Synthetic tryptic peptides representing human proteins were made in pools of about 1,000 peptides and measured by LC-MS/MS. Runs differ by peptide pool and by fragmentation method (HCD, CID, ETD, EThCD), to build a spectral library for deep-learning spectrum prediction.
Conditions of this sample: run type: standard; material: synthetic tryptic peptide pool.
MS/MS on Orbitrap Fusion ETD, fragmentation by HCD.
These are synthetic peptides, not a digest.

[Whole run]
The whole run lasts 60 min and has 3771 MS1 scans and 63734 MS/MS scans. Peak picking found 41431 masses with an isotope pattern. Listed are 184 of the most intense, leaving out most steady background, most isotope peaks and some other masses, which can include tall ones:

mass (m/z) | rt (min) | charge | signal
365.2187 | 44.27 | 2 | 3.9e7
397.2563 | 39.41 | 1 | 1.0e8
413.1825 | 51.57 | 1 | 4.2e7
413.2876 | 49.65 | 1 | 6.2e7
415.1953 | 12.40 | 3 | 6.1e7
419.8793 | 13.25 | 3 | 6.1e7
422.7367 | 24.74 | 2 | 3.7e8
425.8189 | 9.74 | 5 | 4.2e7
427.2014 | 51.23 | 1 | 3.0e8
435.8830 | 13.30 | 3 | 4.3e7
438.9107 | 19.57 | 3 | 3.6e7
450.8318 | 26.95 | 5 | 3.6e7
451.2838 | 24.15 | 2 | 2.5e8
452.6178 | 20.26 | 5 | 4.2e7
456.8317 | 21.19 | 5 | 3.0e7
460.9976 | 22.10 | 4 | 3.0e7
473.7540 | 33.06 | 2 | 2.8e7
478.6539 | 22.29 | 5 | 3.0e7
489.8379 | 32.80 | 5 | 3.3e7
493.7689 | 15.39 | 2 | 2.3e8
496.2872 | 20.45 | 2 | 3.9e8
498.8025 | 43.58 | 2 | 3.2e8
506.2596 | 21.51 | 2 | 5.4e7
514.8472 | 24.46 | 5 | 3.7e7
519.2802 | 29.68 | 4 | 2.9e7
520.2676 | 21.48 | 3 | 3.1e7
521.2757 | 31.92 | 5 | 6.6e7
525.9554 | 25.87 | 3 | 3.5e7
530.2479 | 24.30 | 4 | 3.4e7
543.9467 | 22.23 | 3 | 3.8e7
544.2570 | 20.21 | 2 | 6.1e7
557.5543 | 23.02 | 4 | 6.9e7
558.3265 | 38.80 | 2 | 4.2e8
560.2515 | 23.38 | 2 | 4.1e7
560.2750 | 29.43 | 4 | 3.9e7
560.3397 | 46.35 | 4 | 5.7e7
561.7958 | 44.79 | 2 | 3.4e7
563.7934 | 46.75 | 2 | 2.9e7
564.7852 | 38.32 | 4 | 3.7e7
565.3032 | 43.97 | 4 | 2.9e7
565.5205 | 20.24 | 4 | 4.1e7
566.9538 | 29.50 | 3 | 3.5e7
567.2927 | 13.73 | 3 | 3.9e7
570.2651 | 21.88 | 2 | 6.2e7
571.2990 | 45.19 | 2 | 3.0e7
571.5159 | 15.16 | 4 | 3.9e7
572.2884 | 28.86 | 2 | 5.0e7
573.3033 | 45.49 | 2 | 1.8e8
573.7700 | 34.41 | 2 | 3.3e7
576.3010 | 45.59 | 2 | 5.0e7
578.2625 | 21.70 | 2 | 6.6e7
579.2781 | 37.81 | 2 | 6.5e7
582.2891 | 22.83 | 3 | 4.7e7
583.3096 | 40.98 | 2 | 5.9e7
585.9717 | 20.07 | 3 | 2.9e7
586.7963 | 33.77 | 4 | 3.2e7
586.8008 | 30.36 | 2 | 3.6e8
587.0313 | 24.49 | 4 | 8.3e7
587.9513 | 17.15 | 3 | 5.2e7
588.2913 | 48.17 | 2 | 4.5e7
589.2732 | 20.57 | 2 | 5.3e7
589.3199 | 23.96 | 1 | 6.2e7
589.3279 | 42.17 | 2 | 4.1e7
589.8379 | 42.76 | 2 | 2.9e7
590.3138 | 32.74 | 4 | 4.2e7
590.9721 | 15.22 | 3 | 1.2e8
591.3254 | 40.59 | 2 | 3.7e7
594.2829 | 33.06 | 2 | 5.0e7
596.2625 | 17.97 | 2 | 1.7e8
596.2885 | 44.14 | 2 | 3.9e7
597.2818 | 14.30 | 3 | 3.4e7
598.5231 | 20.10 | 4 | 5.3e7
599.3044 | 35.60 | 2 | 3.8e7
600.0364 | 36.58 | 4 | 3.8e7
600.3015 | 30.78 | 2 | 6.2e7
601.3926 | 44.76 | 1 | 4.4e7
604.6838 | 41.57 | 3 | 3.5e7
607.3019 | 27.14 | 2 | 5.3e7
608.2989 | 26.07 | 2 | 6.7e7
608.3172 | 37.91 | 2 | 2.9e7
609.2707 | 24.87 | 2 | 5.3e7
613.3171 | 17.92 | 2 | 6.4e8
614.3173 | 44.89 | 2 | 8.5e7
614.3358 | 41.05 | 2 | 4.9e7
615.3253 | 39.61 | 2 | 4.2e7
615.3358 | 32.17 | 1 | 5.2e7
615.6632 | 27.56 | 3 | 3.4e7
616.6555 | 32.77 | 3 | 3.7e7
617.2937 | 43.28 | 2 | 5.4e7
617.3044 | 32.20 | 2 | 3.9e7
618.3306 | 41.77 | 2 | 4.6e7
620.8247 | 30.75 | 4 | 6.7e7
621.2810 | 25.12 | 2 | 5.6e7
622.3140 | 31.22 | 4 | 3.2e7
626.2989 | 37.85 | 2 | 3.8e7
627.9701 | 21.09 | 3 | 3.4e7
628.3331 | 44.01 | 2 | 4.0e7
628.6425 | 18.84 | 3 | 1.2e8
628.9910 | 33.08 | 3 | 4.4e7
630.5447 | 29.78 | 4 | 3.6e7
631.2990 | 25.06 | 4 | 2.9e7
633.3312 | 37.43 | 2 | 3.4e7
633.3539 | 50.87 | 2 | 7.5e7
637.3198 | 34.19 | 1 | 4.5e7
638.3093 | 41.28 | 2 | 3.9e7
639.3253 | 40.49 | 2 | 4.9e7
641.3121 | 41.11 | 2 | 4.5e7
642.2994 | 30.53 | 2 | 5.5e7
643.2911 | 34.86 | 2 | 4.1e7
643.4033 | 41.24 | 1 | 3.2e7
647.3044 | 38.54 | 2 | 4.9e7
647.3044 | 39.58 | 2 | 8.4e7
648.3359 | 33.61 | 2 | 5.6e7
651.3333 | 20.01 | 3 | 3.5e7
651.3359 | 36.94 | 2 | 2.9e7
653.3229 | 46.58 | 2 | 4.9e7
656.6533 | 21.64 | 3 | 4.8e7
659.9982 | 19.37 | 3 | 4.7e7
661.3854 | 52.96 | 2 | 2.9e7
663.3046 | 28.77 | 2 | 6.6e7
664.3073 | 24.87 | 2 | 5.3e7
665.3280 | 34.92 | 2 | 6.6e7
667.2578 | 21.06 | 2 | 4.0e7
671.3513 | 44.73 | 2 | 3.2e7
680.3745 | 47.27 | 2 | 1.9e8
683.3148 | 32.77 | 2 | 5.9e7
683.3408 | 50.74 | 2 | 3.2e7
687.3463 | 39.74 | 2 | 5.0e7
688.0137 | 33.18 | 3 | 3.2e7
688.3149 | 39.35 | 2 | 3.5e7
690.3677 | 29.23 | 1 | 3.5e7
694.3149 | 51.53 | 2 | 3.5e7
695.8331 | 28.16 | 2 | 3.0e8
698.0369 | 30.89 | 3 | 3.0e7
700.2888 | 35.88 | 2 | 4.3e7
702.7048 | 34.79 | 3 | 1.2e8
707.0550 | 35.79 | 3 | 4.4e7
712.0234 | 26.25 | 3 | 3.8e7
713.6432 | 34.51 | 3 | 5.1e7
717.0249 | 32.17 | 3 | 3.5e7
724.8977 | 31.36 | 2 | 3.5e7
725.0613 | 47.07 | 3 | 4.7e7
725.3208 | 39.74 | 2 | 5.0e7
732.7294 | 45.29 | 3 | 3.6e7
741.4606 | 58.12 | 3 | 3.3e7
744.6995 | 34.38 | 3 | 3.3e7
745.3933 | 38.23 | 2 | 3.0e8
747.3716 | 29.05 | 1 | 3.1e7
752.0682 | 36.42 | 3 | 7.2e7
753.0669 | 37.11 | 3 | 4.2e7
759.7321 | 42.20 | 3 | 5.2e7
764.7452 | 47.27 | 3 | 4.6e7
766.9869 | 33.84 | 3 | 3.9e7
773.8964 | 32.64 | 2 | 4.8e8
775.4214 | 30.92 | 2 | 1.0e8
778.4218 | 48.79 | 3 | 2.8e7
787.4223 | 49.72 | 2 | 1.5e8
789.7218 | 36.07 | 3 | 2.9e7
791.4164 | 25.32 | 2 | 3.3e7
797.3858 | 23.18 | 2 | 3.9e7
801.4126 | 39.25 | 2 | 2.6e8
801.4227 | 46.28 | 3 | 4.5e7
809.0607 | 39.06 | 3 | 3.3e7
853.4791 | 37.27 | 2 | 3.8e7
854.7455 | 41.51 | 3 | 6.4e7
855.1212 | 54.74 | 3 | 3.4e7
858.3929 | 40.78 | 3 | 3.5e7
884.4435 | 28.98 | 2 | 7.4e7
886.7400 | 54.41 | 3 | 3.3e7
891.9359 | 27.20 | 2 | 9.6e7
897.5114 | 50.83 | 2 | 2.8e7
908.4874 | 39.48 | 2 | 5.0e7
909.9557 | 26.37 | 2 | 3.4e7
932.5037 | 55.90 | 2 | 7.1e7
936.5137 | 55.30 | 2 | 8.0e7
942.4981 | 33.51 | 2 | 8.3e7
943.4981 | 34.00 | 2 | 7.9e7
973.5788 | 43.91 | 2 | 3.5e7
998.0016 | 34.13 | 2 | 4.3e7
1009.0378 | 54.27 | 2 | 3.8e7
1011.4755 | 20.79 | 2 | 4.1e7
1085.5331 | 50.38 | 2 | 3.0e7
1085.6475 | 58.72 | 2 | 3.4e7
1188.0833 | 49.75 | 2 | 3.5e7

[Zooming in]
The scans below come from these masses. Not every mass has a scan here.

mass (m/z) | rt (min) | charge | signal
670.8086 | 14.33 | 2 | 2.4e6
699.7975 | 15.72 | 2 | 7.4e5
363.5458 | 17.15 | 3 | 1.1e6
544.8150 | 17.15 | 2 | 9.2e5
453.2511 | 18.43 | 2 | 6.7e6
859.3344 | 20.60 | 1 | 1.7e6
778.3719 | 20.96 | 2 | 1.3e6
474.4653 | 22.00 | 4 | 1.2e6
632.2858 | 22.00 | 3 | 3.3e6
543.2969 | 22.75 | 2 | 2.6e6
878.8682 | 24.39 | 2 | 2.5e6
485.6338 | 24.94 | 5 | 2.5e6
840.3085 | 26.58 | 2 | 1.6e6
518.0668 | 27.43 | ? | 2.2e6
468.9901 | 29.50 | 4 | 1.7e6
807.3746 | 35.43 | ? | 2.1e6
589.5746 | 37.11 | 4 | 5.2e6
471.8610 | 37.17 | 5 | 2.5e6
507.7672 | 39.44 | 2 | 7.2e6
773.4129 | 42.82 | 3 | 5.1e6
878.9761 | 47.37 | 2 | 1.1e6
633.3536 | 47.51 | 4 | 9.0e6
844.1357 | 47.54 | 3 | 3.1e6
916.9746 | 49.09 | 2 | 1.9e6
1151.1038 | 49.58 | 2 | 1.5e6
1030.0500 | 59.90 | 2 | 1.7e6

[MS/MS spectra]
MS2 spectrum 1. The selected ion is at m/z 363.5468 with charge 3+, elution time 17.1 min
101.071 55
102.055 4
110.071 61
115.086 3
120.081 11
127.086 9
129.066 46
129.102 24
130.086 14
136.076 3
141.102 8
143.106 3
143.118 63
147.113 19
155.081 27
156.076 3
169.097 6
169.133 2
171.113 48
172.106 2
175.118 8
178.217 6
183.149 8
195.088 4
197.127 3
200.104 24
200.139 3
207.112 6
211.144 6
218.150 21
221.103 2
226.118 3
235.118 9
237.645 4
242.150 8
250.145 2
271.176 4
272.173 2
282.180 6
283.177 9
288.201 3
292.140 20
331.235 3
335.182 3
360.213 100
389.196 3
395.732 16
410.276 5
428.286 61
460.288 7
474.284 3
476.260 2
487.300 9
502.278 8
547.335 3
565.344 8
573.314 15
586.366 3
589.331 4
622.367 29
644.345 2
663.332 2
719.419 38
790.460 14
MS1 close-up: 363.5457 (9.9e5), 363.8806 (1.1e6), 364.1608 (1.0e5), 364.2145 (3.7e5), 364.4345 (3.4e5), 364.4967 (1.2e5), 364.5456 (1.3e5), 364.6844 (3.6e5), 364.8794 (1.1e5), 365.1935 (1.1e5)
Candidate: GAAVAPGHPLAK
Confidence: 99%
Peak assignments:
y1	147.11
y2	218.15
y3	331.24
y4	428.29
y5	565.34
y5^2	283.18
y6	622.37
y7	719.42
y7^2	360.21
y8	790.46
y8^2	395.73
b2	129.07
b3	200.10
y1-18	129.10
y1-17	130.09
y2-18	200.14
y4-18	410.28
a2	101.07
a3	172.11
PG-28 internal	127.09
AP-28 internal	141.10
AV-28 internal	143.12
PG internal	155.08
AP internal	169.10
AV internal	171.11
PL-28 internal	183.15
GH internal	195.09
PL internal	211.14
APG internal	226.12
HP internal	235.12
AAV internal	242.15
PLA internal	282.18
PGH internal	292.14
PGHP internal	389.20
PGHPL internal	502.28
PGHPLA internal	573.31
Imm-H	110.07

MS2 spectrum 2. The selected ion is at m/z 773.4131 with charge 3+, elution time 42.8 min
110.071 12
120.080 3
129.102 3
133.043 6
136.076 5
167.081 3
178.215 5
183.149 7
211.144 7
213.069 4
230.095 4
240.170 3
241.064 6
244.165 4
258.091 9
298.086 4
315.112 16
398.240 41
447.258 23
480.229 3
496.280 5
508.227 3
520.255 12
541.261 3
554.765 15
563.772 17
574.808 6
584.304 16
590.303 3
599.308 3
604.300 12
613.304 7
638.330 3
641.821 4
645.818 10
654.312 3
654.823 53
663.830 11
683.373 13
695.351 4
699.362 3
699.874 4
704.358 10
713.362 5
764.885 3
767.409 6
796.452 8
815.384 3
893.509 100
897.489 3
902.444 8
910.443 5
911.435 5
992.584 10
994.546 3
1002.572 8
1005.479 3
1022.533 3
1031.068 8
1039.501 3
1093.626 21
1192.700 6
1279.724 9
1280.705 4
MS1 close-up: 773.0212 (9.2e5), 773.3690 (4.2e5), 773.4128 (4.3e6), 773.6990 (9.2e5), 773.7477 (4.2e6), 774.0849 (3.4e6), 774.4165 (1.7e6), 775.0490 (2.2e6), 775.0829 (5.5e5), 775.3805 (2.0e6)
Candidate: C(+57.02)PGPIITYHSVTVPLVGEPGPK
Confidence: 99%
Peak assignments:
y2	244.17
y4	398.24
y6	584.30
y7	683.37
y8	796.45
y9	893.51
y9^2	447.26
y10	992.58
y11	1093.63
y12	1192.70
y13	1279.72
y17^2	897.49
y19^2	1002.57
y20^2	1031.07
b2	258.09
b3	315.11
b6	638.33
b8	902.44
b9	1039.50
b9^2	520.26
b10^2	563.77
b11^2	613.30
b12^2	663.83
b13^2	713.36
y1-18	129.10
b10-18^2	554.77
b11-18^2	604.30
b12-18^2	654.82
b13-18^2	704.36
a1	133.04
a2	230.10
prec-18^3	767.41
PI-28 internal	183.15
PI internal	211.14
PLVGE internal	496.28
Imm-H	110.07
Imm-Y	136.08

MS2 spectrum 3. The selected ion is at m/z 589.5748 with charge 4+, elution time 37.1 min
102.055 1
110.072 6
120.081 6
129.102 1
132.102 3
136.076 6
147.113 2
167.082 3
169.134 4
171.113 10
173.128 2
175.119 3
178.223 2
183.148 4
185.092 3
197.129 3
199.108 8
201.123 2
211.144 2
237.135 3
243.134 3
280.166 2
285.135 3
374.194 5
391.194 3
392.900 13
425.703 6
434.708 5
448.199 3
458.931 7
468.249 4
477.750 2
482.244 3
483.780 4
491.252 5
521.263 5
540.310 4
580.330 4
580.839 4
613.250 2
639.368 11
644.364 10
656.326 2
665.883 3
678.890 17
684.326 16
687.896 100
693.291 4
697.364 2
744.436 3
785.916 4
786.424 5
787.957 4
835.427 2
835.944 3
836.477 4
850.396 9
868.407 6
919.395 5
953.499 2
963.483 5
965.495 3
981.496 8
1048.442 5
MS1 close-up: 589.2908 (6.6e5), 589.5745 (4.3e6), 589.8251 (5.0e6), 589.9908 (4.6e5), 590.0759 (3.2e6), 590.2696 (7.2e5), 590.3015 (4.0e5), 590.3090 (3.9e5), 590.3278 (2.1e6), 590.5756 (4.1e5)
Candidate: VHHFYPSLPTPLLRPSGRPSP
Confidence: 99%
Peak assignments:
y7	697.36
y9^2	483.78
y11^3	392.90
y12^2	639.37
y13^2	687.90
y13^3	458.93
y14^2	744.44
y15^2	787.96
y16^2	836.48
b2	237.14
b3	374.19
b4	521.26
b5	684.33
b6^2	391.19
b7	868.41
b7^2	434.71
b8	981.50
b8^2	491.25
y2-18	185.09
y11-17^2	580.33
y13-18^2	678.89
b7-18	850.40
b7-18^2	425.70
b8-18	963.48
b8-18^2	482.24
a5	656.33
a8	953.50
PT-28 internal	171.11
SL-28 internal	173.13
LP-28 internal	183.15
PT internal	199.11
SL internal	201.12
LP internal	211.14
HF internal	285.14
HFY internal	448.20
Imm-H	110.07
Imm-F	120.08
Imm-Y	136.08
y11-17^2 M+1	580.84

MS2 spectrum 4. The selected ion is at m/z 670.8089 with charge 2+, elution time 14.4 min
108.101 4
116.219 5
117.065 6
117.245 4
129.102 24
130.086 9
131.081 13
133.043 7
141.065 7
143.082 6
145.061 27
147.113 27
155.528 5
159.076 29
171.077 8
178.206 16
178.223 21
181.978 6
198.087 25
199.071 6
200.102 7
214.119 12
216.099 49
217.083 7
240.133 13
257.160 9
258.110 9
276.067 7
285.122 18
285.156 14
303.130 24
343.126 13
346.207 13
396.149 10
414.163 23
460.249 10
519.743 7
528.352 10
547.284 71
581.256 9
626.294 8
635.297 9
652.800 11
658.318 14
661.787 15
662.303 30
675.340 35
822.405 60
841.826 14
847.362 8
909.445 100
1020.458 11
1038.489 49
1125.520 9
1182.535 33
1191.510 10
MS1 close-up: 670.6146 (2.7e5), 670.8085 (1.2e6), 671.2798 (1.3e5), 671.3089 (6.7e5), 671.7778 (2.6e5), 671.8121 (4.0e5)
Candidate: ASGSESFQSNAQK
Confidence: 99%
Peak assignments:
y1	147.11
y3	346.21
y4	460.25
y5	547.28
y6	675.34
y7	822.41
y8	909.45
y9	1038.49
y9^2	519.74
y10	1125.52
y11	1182.54
y12^2	635.30
b2	159.08
b3	216.10
b4	303.13
y1-18	129.10
y1-17	130.09
y2-18	257.16
y6-17	658.32
y9-18	1020.46
y12-18^2	626.29
b2-18	141.07
b3-18	198.09
b4-18	285.12
b5-18	414.16
a2	131.08
prec-18^2	661.79
prec-17^2	662.30
SG-28 internal	117.07
SG internal	145.06
SE-18 internal	199.07
AQ internal	200.10
SE internal	217.08

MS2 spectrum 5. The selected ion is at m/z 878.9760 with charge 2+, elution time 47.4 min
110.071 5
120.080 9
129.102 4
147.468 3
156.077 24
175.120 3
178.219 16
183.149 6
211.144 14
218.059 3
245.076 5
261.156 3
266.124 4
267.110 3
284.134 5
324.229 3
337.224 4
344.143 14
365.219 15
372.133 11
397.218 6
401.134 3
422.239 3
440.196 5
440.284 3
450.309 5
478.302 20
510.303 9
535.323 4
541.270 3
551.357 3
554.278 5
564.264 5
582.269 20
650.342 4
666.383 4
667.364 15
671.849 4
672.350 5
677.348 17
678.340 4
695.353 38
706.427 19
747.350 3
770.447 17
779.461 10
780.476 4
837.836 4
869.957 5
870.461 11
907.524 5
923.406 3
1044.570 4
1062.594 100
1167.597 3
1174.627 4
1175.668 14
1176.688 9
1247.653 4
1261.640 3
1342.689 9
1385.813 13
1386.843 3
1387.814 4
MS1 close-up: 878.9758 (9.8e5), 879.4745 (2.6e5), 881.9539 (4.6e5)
Candidate: C(+57.02)GPGPLLPTSAPVLLQH
Confidence: 99%
Peak assignments:
y1	156.08
y2	284.13
y3	397.22
y4	510.30
y6	706.43
y10	1062.59
y11	1175.67
y13	1385.81
y15^2	770.45
b2	218.06
b4	372.13
b6	582.27
b7	695.35
b13	1247.65
y2-18	266.12
y2-17	267.11
b6-18	564.26
b7-18	677.35
a4	344.14
a6	554.28
a7	667.36
prec-17^2	870.46
PL-28 internal	183.15
PL internal	211.14
PLL internal	324.23
PGPL internal	365.22
PGPLL internal	478.30
PVLLQ internal	551.36
Imm-H	110.07
b7-18 M+1	678.34
y11 M+1	1176.69

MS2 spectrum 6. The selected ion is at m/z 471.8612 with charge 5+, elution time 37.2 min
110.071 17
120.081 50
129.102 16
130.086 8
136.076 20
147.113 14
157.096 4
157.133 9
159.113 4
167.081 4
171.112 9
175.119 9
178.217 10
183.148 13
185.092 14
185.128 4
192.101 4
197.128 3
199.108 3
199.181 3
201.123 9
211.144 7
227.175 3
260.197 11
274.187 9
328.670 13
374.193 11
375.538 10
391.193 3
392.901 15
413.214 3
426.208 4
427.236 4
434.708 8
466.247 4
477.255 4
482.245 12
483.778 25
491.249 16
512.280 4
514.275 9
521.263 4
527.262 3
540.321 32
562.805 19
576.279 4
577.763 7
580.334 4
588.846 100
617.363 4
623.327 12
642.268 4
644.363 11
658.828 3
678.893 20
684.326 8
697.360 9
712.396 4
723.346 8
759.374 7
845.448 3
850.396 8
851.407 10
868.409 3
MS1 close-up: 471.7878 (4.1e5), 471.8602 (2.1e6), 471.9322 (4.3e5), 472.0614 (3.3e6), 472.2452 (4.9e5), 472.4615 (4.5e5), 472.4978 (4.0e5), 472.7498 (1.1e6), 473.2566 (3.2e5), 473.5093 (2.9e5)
Same neutral mass as scan 3, in a different charge state and at about the same time. The peaks in common include that scan's b5, b6^2, b7, b7^2, b8^2, y7, y9^2 and y11^3.
Candidate: VHHFYPSLPTPLLRPSGRPSP
Confidence: 99%
Peak assignments:
y7	697.36
y8^2	427.24
y9^2	483.78
y10^2	540.32
y11^2	588.85
y11^3	392.90
b3	374.19
b4	521.26
b5	684.33
b6^2	391.19
b7	868.41
b7^2	434.71
b8^2	491.25
y2-18	185.09
y11-17^2	580.33
y13-18^2	678.89
b7-18	850.40
b8-18^2	482.25
PT-28 internal	171.11
LP-28 internal	183.15
PT internal	199.11
LL-28 internal	199.18
SL internal	201.12
LP internal	211.14
LL internal	227.18
Imm-H	110.07
Imm-F	120.08
Imm-Y	136.08

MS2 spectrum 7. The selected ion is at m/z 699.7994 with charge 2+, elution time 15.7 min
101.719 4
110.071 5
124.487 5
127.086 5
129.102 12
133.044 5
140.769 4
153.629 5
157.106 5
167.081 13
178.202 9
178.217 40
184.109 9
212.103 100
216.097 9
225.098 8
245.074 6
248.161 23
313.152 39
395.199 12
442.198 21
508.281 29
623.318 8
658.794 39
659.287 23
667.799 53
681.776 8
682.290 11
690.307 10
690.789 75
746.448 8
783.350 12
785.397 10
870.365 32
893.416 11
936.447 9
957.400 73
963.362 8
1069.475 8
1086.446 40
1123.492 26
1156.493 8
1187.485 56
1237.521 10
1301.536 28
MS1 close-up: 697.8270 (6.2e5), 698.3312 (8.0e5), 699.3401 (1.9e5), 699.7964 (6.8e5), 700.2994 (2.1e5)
Candidate: PNTESSC(+57.02)DLM(+15.99)TK
Confidence: 99%
Peak assignments:
y2	248.16
y3	395.20
y4	508.28
y5	623.32
y6	783.35
y7	870.37
y8	957.40
y9	1086.45
y10	1187.49
y11	1301.54
b2	212.10
b3	313.15
b4	442.20
y1-18	129.10
y8-64	893.42
y10-64	1123.49
a2	184.11
prec-64^2	667.80
prec-18^2	690.79
NT internal	216.10
Imm-C(cam)	133.04

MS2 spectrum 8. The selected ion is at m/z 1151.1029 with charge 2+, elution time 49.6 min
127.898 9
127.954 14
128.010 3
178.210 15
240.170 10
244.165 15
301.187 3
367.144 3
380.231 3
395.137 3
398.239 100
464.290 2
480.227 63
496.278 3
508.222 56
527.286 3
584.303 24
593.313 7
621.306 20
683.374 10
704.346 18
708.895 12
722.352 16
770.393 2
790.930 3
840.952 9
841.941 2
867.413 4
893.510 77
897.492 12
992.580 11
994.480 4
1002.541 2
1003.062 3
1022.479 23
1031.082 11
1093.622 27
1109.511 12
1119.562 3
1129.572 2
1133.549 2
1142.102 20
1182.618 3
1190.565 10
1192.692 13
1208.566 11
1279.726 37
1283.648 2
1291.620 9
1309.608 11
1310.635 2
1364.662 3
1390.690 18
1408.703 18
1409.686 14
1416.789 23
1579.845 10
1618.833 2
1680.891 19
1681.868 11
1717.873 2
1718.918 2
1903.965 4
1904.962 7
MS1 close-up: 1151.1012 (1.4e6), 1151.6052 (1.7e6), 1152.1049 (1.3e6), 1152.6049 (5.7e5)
Relative to scan 2, this peptide measures about 17.03 Da lighter. Shared peaks include scan 2's y7, y9, y10, y11, y12, y13, y17^2 and y20^2. Moved by the same mass: scan 2's b6 to 621.31, b9 to 1022.48.
Candidate: C(+39.99)PGPIITYHSVTVPLVGEPGPK
Confidence: 75%
Alternatives: something else, probability 25%
Peak assignments:
y2	244.17
y3	301.19
y4	398.24
y5	527.29
y6	584.30
y7	683.37
y9	893.51
y10	992.58
y11	1093.62
y12	1192.69
y13	1279.73
y14	1416.79
y14^2	708.90
y15	1579.85
y16	1680.89
y16^2	840.95
y17^2	897.49
y20^2	1031.08
b4	395.14
b5	508.22
b6	621.31
b7	722.35
b9	1022.48
b10	1109.51
b11	1208.57
b12	1309.61
b13	1408.70
b15	1618.83
b16	1717.87
b18	1903.97
y4-18	380.23
b7-18	704.35
b8-18	867.41
b11-18	1190.57
b12-18	1291.62
b13-18	1390.69
a4	367.14
a5	480.23
a6	593.31
a9	994.48
prec-18^2	1142.10
PLVGE internal	496.28
b13 M+1	1409.69
y16 M+1	1681.87
b18 M+1	1904.96

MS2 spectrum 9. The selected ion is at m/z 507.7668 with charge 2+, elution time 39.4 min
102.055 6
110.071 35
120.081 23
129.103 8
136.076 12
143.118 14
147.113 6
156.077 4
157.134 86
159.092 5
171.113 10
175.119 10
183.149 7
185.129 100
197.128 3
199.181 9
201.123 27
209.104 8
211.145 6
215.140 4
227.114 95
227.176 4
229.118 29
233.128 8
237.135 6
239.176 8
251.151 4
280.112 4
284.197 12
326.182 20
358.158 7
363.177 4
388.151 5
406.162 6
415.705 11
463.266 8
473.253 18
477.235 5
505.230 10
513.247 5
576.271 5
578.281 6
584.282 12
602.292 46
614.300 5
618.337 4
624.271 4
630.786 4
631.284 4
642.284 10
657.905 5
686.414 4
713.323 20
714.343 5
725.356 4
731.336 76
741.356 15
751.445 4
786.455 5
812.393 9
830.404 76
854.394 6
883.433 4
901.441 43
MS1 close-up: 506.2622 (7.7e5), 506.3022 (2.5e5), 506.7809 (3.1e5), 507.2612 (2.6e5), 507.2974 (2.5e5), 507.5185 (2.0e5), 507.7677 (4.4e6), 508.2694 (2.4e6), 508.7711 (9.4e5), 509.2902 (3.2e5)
Candidate: LAVEEFVHA
Confidence: 99%
Peak assignments:
y2	227.11
y3	326.18
y4	473.25
y5	602.29
y6	731.34
y7	830.40
y7^2	415.71
y8	901.44
b2	185.13
b3	284.20
y2-18	209.10
y5-18	584.28
y6-18	713.32
y7-18	812.39
y8-18	883.43
a2	157.13
AV-28 internal	143.12
AV internal	171.11
VE-28 internal	201.12
VE internal	229.12
VH internal	237.14
VEE internal	358.16
EEF-18 internal	388.15
EEF internal	406.16
VEEF internal	505.23
EFVH internal	513.25
Imm-E	102.06
Imm-H	110.07
Imm-F	120.08

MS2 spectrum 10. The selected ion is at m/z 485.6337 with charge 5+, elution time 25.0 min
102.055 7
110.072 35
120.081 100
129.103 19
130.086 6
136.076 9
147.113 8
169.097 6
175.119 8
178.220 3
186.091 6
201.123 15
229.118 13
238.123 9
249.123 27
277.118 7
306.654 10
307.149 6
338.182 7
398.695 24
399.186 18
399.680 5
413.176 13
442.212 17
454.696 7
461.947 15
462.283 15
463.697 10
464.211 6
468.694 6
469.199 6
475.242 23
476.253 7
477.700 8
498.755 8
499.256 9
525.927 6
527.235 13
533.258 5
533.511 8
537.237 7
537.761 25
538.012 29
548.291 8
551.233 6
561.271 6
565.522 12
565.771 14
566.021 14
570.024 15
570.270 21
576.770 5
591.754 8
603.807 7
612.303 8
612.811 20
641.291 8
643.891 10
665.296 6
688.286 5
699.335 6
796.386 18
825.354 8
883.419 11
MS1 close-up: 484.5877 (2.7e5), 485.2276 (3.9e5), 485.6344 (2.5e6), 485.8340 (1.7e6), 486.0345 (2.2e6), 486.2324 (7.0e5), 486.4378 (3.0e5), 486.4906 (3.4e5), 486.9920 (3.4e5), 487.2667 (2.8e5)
Candidate: FESVDRDDHVEVLSPSHHYR
Confidence: 99%
Peak assignments:
y1	175.12
y2	338.18
y3	475.24
y3^2	238.12
y4	612.30
y4^2	306.65
y5	699.34
y6	796.39
y6^2	398.70
y7	883.42
y7^2	442.21
y8^2	498.76
y9^2	548.29
y10^2	612.81
y13^3	525.93
b2	277.12
b9^2	551.23
b11^2	665.30
y10-18^2	603.81
a2	249.12
LS internal	201.12
VE internal	229.12
Imm-E	102.06
Imm-H	110.07
Imm-F	120.08
Imm-Y	136.08
y3 M+1	476.25
y8^2 M+1	499.26

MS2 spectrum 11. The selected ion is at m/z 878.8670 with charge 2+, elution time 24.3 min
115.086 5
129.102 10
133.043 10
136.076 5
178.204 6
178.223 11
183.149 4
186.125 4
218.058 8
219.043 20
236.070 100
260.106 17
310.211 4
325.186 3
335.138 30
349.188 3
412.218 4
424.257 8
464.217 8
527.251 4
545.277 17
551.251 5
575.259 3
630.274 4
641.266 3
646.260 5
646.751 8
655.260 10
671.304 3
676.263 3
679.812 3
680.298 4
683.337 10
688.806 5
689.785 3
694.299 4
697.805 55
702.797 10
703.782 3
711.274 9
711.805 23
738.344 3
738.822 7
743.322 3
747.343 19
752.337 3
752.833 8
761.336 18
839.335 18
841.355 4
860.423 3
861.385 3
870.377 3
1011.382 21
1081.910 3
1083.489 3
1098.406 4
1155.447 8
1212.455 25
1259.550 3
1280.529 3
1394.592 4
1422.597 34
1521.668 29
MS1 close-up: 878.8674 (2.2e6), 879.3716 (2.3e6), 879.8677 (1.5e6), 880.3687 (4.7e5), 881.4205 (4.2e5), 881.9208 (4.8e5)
Candidate: YGKDSC(+57.02)QGDSGGPLVC(+57.02)G
Confidence: 99%
Peak assignments:
y2	236.07
y3	335.14
y5	545.28
y9	861.39
b3	349.19
b4	464.22
b5	551.25
b6	711.27
b7	839.34
b9	1011.38
b10	1098.41
b11	1155.45
b12	1212.46
b13^2	655.26
b14	1422.60
b14^2	711.81
b15	1521.67
b15^2	761.34
b16^2	841.36
y2-18	218.06
b13-18^2	646.26
b13-17^2	646.75
b14-18^2	702.80
b15-18^2	752.34
b15-17^2	752.83
a14	1394.59
GK internal	186.13
VC(+57.02) internal	260.11
PLV internal	310.21
GGPL internal	325.19
Imm-C(cam)	133.04
Imm-Y	136.08

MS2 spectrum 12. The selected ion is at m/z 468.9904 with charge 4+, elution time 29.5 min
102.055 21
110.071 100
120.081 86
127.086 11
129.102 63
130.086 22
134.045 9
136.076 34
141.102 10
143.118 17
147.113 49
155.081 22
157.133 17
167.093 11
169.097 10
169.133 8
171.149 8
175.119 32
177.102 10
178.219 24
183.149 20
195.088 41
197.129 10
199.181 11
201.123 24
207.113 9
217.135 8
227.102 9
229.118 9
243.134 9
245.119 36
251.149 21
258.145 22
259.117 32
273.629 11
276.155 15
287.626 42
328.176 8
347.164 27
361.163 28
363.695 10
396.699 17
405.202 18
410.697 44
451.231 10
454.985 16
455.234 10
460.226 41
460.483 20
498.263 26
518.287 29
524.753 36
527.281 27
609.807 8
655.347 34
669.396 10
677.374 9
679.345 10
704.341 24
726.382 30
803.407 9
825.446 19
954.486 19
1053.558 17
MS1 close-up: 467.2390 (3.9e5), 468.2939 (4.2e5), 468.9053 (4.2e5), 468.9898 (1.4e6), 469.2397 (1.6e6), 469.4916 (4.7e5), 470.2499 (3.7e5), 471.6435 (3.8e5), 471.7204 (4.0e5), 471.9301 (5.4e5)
Candidate: GHANHGFVVEVAHLEEK
Confidence: 99%
Peak assignments:
y1	147.11
y2	276.16
y3	405.20
y4	518.29
y5	655.35
y5^2	328.18
y6	726.38
y6^2	363.70
y7	825.45
y8	954.49
y9	1053.56
y9^2	527.28
b2	195.09
b5^2	259.12
b6^2	287.63
b7^2	361.16
b8^2	410.70
b9^2	460.23
b10^2	524.75
b12^2	609.81
y1-18	129.10
y1-17	130.09
y2-18	258.15
b9-18^2	451.23
a2	167.09
VE-28 internal	201.12
VE internal	229.12
LE internal	243.13
HL internal	251.15
Imm-E	102.06
Imm-H	110.07
Imm-F	120.08

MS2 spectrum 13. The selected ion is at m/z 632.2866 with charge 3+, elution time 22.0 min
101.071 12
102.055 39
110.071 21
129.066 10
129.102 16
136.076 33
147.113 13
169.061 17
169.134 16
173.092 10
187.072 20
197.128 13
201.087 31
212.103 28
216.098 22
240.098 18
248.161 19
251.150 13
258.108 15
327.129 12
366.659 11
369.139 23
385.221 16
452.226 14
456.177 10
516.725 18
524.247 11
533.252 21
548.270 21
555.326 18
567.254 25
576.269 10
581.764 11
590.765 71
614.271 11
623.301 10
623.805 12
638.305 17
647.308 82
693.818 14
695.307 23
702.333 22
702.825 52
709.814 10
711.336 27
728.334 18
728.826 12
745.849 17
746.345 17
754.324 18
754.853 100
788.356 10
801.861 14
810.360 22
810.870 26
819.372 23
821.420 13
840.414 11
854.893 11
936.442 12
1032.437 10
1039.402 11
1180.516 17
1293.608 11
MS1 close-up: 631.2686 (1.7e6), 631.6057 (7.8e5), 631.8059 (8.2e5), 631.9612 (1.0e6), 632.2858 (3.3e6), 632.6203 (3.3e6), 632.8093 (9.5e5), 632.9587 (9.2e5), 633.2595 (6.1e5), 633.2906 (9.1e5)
Candidate: EGAESQLDEDEHGLHTK
Confidence: 99%
Peak assignments:
y1	147.11
y2	248.16
y3	385.22
y5	555.33
y7	821.42
y9^2	533.25
y10	1180.52
y10^2	590.77
y11	1293.61
y11^2	647.31
y12^2	711.34
y13^2	754.85
y14^2	819.37
y15^2	854.89
b2	187.07
b3	258.11
y1-18	129.10
y9-18^2	524.25
y10-18^2	581.76
y11-18^2	638.31
y12-18^2	702.33
y12-17^2	702.83
y13-18^2	745.85
y13-17^2	746.35
b2-18	169.06
b3-18	240.10
b4-18	369.14
b5-18	456.18
a1	102.06
GA internal	129.07
AE-28 internal	173.09
AE internal	201.09
SQ internal	216.10
LH internal	251.15
Imm-Q	101.07
Imm-H	110.07

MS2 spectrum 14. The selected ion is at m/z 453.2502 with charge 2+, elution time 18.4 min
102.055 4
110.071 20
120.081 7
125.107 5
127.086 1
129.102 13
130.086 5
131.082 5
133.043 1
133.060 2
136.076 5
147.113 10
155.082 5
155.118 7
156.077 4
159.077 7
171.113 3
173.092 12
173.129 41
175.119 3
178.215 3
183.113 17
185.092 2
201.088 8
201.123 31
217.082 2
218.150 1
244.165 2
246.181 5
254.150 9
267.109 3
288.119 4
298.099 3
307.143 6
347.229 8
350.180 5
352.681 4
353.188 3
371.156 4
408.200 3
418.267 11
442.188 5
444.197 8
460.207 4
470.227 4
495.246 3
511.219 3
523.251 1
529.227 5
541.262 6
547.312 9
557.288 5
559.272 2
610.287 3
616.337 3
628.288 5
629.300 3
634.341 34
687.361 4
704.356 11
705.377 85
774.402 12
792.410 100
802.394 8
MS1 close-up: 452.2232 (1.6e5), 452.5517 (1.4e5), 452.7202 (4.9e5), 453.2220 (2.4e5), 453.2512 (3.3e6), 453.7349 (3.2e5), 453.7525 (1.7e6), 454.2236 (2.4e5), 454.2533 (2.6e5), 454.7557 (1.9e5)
Candidate: LSASEATVK
Confidence: 99%
Peak assignments:
y1	147.11
y2	246.18
y3	347.23
y4	418.27
y5	547.31
y6	634.34
y7	705.38
y8	792.41
b2	201.12
b6	559.27
y1-18	129.10
y1-17	130.09
y7-18	687.36
y8-18	774.40
b2-18	183.11
b3-18	254.15
b5-18	470.23
b6-18	541.26
a2	173.13
a3	244.17
SA-28 internal	131.08
AT-18 internal	155.08
SA internal	159.08
AT internal	173.09
EA internal	201.09
SE internal	217.08
ASE internal	288.12
Imm-E	102.06

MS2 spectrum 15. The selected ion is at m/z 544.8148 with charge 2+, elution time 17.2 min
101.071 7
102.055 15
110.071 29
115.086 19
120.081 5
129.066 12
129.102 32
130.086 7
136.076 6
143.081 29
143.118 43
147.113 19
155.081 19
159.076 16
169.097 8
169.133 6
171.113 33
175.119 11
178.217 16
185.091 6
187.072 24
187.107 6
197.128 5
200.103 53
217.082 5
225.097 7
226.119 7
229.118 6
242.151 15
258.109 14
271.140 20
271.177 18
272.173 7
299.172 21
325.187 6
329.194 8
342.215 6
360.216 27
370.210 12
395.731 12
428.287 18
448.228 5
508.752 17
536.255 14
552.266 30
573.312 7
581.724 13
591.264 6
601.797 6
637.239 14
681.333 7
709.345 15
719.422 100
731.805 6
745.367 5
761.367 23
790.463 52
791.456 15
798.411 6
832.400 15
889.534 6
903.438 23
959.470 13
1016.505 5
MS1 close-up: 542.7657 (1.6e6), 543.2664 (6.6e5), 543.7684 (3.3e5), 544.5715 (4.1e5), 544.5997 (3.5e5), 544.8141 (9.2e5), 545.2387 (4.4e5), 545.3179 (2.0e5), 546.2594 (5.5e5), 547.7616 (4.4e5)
The same neutral mass as scan 1, at another charge and at about the same time. Shared peaks include scan 1's b2, b3, y1, y4, y7, y7^2, y8 and y8^2.
Candidate: GAAVAPGHPLAK
Confidence: 99%
Peak assignments:
y1	147.11
y4	428.29
y7	719.42
y7^2	360.22
y8	790.46
y8^2	395.73
y9	889.53
b2	129.07
b3	200.10
b4	299.17
b5	370.21
y1-18	129.10
y1-17	130.09
a2	101.07
a4	271.18
a5	342.22
APG internal	226.12
AAV internal	242.15
VAPG internal	325.19
PGHPLA internal	573.31
Imm-H	110.07
y8 M+1	791.46

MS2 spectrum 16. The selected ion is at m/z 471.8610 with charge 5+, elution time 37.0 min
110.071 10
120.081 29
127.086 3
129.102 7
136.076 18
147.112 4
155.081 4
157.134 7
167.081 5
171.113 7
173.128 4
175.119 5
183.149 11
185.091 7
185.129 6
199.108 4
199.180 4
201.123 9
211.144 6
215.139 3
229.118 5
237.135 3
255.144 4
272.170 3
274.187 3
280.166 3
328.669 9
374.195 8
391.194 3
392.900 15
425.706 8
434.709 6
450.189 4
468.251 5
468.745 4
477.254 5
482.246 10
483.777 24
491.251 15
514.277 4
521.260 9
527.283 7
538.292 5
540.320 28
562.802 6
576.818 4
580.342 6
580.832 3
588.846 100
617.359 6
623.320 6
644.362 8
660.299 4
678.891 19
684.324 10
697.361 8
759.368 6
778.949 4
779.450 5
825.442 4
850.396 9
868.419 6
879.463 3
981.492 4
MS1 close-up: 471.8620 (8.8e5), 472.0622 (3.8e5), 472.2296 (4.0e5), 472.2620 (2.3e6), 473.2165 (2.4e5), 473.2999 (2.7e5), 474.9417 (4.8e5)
The same precursor as scan 6 and at about the same time. The peaks in common include that scan's b7, b7^2, b8^2, y7, y9^2, y10^2, y11^2 and y11^3.
Candidate: VHHFYPSLPTPLLRPSGRPSP
Confidence: 99%
Peak assignments:
y7	697.36
y9^2	483.78
y10^2	540.32
y11^2	588.85
y11^3	392.90
b2	237.14
b3	374.20
b4	521.26
b5	684.32
b6^2	391.19
b7	868.42
b7^2	434.71
b8	981.49
b8^2	491.25
y2-18	185.09
y13-18^2	678.89
y15-18^2	778.95
y15-17^2	779.45
b7-18	850.40
b7-18^2	425.71
b8-18^2	482.25
PT-28 internal	171.11
SL-28 internal	173.13
LP-28 internal	183.15
PT internal	199.11
SL internal	201.12
LP internal	211.14
Imm-H	110.07
Imm-F	120.08
Imm-Y	136.08

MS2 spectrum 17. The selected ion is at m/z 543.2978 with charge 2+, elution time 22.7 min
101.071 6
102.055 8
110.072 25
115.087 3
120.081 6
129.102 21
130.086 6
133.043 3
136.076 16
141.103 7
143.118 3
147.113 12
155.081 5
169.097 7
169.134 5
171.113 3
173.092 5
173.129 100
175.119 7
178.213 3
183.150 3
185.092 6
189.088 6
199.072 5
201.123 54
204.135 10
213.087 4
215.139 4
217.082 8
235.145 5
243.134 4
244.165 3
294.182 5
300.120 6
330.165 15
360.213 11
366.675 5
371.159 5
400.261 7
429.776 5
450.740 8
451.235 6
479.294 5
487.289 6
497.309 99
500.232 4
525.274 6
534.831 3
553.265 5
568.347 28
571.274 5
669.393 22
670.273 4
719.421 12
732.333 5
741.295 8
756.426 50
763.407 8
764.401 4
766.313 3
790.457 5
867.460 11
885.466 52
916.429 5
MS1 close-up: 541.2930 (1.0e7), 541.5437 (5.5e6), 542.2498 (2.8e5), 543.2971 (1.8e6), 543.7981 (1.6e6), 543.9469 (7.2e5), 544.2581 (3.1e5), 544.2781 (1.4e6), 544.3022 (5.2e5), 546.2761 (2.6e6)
Candidate: SLESTAPPVGK
Confidence: 99%
Peak assignments:
y1	147.11
y2	204.14
y4	400.26
y5	497.31
y6	568.35
y7	669.39
y8	756.43
y9	885.47
b2	201.12
b3	330.17
y1-18	129.10
y1-17	130.09
y9-18	867.46
b5-18	500.23
b6-18	571.27
a2	173.13
AP-28 internal	141.10
TA-18 internal	155.08
AP internal	169.10
TA internal	173.09
ST internal	189.09
ES-18 internal	199.07
LE-28 internal	215.14
ES internal	217.08
LE internal	243.13
PPV internal	294.18
Imm-E	102.06

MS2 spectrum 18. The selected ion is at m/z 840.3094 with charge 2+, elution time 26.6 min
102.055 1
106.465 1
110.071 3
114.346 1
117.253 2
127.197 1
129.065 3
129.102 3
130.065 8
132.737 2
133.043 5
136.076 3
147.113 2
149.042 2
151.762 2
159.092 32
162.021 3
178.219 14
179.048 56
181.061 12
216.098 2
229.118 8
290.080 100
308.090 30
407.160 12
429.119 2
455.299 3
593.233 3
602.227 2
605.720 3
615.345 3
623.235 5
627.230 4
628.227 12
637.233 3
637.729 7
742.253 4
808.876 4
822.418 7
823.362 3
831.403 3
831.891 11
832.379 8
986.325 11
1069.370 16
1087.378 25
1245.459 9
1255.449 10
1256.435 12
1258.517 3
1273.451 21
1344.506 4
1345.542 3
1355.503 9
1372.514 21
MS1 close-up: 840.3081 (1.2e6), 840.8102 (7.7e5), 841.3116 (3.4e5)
Candidate: NTC(+57.02)NHDEDTWVEC(+57.02)
Confidence: 99%
Peak assignments:
y1	179.05
y2	308.09
y3	407.16
y4	593.23
b2	216.10
b5	627.23
b6	742.25
b8	986.33
b9	1087.38
b10	1273.45
b10^2	637.23
b11	1372.51
y2-18	290.08
b9-18	1069.37
b10-18	1255.45
b10-17	1256.44
b10-18^2	628.23
b11-17	1355.50
a10	1245.46
VE internal	229.12
Imm-E	102.06
Imm-H	110.07
Imm-C(cam)	133.04
Imm-W	159.09

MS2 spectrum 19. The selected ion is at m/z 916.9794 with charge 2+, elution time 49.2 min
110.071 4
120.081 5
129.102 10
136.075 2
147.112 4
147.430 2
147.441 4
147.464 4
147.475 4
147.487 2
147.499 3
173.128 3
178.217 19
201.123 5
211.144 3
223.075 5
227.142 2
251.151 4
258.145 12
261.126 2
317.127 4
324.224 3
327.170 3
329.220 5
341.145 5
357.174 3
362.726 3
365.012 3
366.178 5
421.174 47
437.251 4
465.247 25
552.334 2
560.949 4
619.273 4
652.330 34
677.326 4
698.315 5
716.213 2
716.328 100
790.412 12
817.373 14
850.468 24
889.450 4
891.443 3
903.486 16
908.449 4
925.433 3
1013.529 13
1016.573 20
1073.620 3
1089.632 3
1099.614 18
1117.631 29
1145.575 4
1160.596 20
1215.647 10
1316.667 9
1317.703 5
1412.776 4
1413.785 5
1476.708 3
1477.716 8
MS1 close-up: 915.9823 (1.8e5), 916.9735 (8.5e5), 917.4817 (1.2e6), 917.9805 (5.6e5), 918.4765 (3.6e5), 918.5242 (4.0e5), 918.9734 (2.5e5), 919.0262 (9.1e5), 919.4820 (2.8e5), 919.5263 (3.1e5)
Candidate: HLDVPDIIITPPTPTGM(+15.99)
Confidence: 99%
Peak assignments:
y2	223.08
y4	421.17
y6	619.27
y7	716.33
y8	817.37
b2	251.15
b3	366.18
b4	465.25
b6	677.33
b7	790.41
b8	903.49
b9	1016.57
b10	1117.63
b13	1412.78
y4-64	357.17
y7-64	652.33
y7-18	698.32
b10-18	1099.61
a4	437.25
a10	1089.63
prec-17^2	908.45
PDIII internal	552.33
Imm-H	110.07
b13 M+1	1413.79

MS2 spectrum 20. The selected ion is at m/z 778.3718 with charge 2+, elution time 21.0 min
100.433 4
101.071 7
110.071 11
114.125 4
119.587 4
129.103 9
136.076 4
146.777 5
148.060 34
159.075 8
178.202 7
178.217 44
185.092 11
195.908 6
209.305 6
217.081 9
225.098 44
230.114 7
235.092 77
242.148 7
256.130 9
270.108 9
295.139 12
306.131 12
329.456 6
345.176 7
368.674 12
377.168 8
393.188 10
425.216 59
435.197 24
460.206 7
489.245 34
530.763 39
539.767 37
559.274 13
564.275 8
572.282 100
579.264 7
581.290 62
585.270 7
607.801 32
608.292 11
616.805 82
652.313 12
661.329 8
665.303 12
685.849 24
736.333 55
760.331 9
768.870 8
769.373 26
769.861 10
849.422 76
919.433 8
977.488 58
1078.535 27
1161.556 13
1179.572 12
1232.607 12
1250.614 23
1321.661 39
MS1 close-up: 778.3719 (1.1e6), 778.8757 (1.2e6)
Candidate: HSPAGSQALQTTAASE
Confidence: 99%
Peak assignments:
y1	148.06
y2	235.09
y3	306.13
y4	377.17
y6	579.26
b2	225.10
b4	393.19
b7	665.30
b8	736.33
b8^2	368.67
b9	849.42
b9^2	425.22
b10	977.49
b10^2	489.25
b11	1078.54
b11^2	539.77
b12	1179.57
b13	1250.61
b14	1321.66
b14^2	661.33
y2-18	217.08
y5-18	460.21
b11-18^2	530.76
b12-18	1161.56
b12-18^2	581.29
b13-18	1232.61
b13-18^2	616.81
b14-18^2	652.31
prec-18^2	769.37
prec-17^2	769.86
AS internal	159.08
SP internal	185.09
QT internal	230.11
LQ internal	242.15
SPA internal	256.13
TTAA internal	345.18
Imm-Q	101.07
Imm-H	110.07

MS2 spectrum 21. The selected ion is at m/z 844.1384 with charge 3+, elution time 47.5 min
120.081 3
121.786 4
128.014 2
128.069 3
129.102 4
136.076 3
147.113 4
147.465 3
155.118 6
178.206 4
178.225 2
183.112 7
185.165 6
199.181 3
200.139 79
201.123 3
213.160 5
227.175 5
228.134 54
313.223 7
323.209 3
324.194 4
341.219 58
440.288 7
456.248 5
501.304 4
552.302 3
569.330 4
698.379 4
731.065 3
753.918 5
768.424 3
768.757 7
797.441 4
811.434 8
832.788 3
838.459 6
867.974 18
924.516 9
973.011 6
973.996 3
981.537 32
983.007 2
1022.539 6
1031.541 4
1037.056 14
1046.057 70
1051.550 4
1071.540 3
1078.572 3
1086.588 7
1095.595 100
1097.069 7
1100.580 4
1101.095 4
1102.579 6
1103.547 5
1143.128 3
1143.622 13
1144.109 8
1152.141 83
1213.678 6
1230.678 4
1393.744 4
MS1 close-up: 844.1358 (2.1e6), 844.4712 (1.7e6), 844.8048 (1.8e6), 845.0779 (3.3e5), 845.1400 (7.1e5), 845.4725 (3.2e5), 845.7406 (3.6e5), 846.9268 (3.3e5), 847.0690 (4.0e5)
Candidate: NLLVENIIDIYKQESTRPEKK
Confidence: 99%
Peak assignments:
y1	147.11
y4	501.30
y9	1102.58
y10	1230.68
y11	1393.74
y12^2	753.92
y13^2	811.43
y14^2	867.97
y15^2	924.52
y16^2	981.54
y17^2	1046.06
y18^2	1095.60
y19^2	1152.14
y19^3	768.42
b2	228.13
b3	341.22
b4	440.29
b5	569.33
y1-18	129.10
y17-18^2	1037.06
y18-18^2	1086.59
y19-18^2	1143.13
y19-17^2	1143.62
b3-18	323.21
b3-17	324.19
b5-17	552.30
a2	200.14
a3	313.22
prec-17^3	838.46
LV-28 internal	185.17
LL-28 internal	199.18
LV internal	213.16
LL internal	227.18
LVEN internal	456.25
Imm-Y	136.08
y19^3 M+1	768.76
y19-17^2 M+1	1144.11

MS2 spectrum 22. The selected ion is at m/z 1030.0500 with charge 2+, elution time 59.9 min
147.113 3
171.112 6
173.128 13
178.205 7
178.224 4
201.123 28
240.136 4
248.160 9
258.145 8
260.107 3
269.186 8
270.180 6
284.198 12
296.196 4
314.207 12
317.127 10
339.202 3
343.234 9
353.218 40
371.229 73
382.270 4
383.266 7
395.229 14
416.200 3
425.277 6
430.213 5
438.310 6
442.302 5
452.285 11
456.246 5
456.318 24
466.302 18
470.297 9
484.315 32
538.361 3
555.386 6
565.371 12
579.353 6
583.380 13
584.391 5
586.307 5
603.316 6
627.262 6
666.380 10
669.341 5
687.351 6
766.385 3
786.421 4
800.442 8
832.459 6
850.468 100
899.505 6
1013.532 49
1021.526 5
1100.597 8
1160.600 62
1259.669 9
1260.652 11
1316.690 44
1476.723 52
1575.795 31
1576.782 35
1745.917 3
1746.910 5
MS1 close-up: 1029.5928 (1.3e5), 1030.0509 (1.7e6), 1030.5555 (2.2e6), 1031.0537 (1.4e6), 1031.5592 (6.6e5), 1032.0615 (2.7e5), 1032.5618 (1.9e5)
Candidate: SLIGIVC(+57.02)GVFYPSSLAFTK
Confidence: 99%
Peak assignments:
y1	147.11
y2	248.16
y3	395.23
y5	579.35
y6	666.38
y8	850.47
y9	1013.53
y10	1160.60
y11	1259.67
y12	1316.69
y13	1476.72
y14	1575.80
y16	1745.92
b2	201.12
b3	314.21
b4	371.23
b5	484.32
b6	583.38
b8	800.44
b9	899.51
y8-18	832.46
b3-18	296.20
b4-18	353.22
b5-18	466.30
b6-18	565.37
a2	173.13
a4	343.23
a5	456.32
a6	555.39
prec-17^2	1021.53
IG internal	171.11
VC(+57.02) internal	260.11
GIV internal	270.18
LIG internal	284.20
VC(+57.02)G internal	317.13
IGIV internal	383.27
VC(+57.02)GV internal	416.20
GIVC(+57.02) internal	430.21
PSSLA internal	456.25
PSSLAF internal	603.32
b6 M+1	584.39
y11 M+1	1260.65
y14 M+1	1576.78

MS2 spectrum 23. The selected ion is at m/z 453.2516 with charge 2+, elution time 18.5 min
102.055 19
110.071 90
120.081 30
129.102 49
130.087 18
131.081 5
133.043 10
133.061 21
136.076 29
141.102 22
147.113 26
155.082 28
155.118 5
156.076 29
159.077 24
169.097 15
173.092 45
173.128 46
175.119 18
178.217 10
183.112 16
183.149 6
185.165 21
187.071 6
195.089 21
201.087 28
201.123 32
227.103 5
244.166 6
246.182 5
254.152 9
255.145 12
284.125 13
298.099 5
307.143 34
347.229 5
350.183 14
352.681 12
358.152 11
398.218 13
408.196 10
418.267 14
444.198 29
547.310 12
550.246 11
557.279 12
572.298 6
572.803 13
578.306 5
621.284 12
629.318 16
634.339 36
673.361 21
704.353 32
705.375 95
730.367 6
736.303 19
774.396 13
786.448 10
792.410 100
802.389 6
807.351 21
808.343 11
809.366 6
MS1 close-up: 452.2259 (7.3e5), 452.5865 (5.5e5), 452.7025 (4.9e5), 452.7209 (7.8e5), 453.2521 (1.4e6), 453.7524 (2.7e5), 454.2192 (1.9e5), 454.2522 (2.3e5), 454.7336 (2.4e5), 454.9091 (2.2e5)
Same precursor as scan 14 and at about the same time. Shared peaks include scan 14's y1, y2, y3, y4, y5, y6, y7 and y8.
Candidate: LSASEATVK
Confidence: 99%
Peak assignments:
y1	147.11
y2	246.18
y3	347.23
y4	418.27
y5	547.31
y6	634.34
y7	705.38
y8	792.41
b2	201.12
y1-18	129.10
y1-17	130.09
y8-18	774.40
b2-18	183.11
b3-18	254.15
a2	173.13
a3	244.17
Imm-E	102.06

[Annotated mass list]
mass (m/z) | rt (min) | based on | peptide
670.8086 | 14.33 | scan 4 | ASGSESFQSNAQK
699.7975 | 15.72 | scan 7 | PNTESSC(+57.02)DLM(+15.99)TK
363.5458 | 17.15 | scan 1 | GAAVAPGHPLAK
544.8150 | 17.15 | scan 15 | GAAVAPGHPLAK
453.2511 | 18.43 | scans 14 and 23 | LSASEATVK
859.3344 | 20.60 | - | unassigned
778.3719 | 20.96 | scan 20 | HSPAGSQALQTTAASE
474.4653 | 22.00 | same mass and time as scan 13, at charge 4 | EGAESQLDEDEHGLHTK
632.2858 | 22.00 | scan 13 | EGAESQLDEDEHGLHTK
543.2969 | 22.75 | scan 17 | SLESTAPPVGK
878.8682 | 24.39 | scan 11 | YGKDSC(+57.02)QGDSGGPLVC(+57.02)G
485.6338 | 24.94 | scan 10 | FESVDRDDHVEVLSPSHHYR
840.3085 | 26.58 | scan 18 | NTC(+57.02)NHDEDTWVEC(+57.02)
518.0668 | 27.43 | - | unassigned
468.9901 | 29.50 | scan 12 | GHANHGFVVEVAHLEEK
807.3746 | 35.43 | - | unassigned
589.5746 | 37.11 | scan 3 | VHHFYPSLPTPLLRPSGRPSP
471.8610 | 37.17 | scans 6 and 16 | VHHFYPSLPTPLLRPSGRPSP
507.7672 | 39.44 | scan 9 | LAVEEFVHA
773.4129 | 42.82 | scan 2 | C(+57.02)PGPIITYHSVTVPLVGEPGPK
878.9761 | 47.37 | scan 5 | C(+57.02)GPGPLLPTSAPVLLQH
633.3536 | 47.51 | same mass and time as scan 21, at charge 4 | NLLVENIIDIYKQESTRPEKK
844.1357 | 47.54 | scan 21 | NLLVENIIDIYKQESTRPEKK
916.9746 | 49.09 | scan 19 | HLDVPDIIITPPTPTGM(+15.99)
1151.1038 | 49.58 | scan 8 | C(+39.99)PGPIITYHSVTVPLVGEPGPK (uncertain)
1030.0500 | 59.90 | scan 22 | SLIGIVC(+57.02)GVFYPSSLAFTK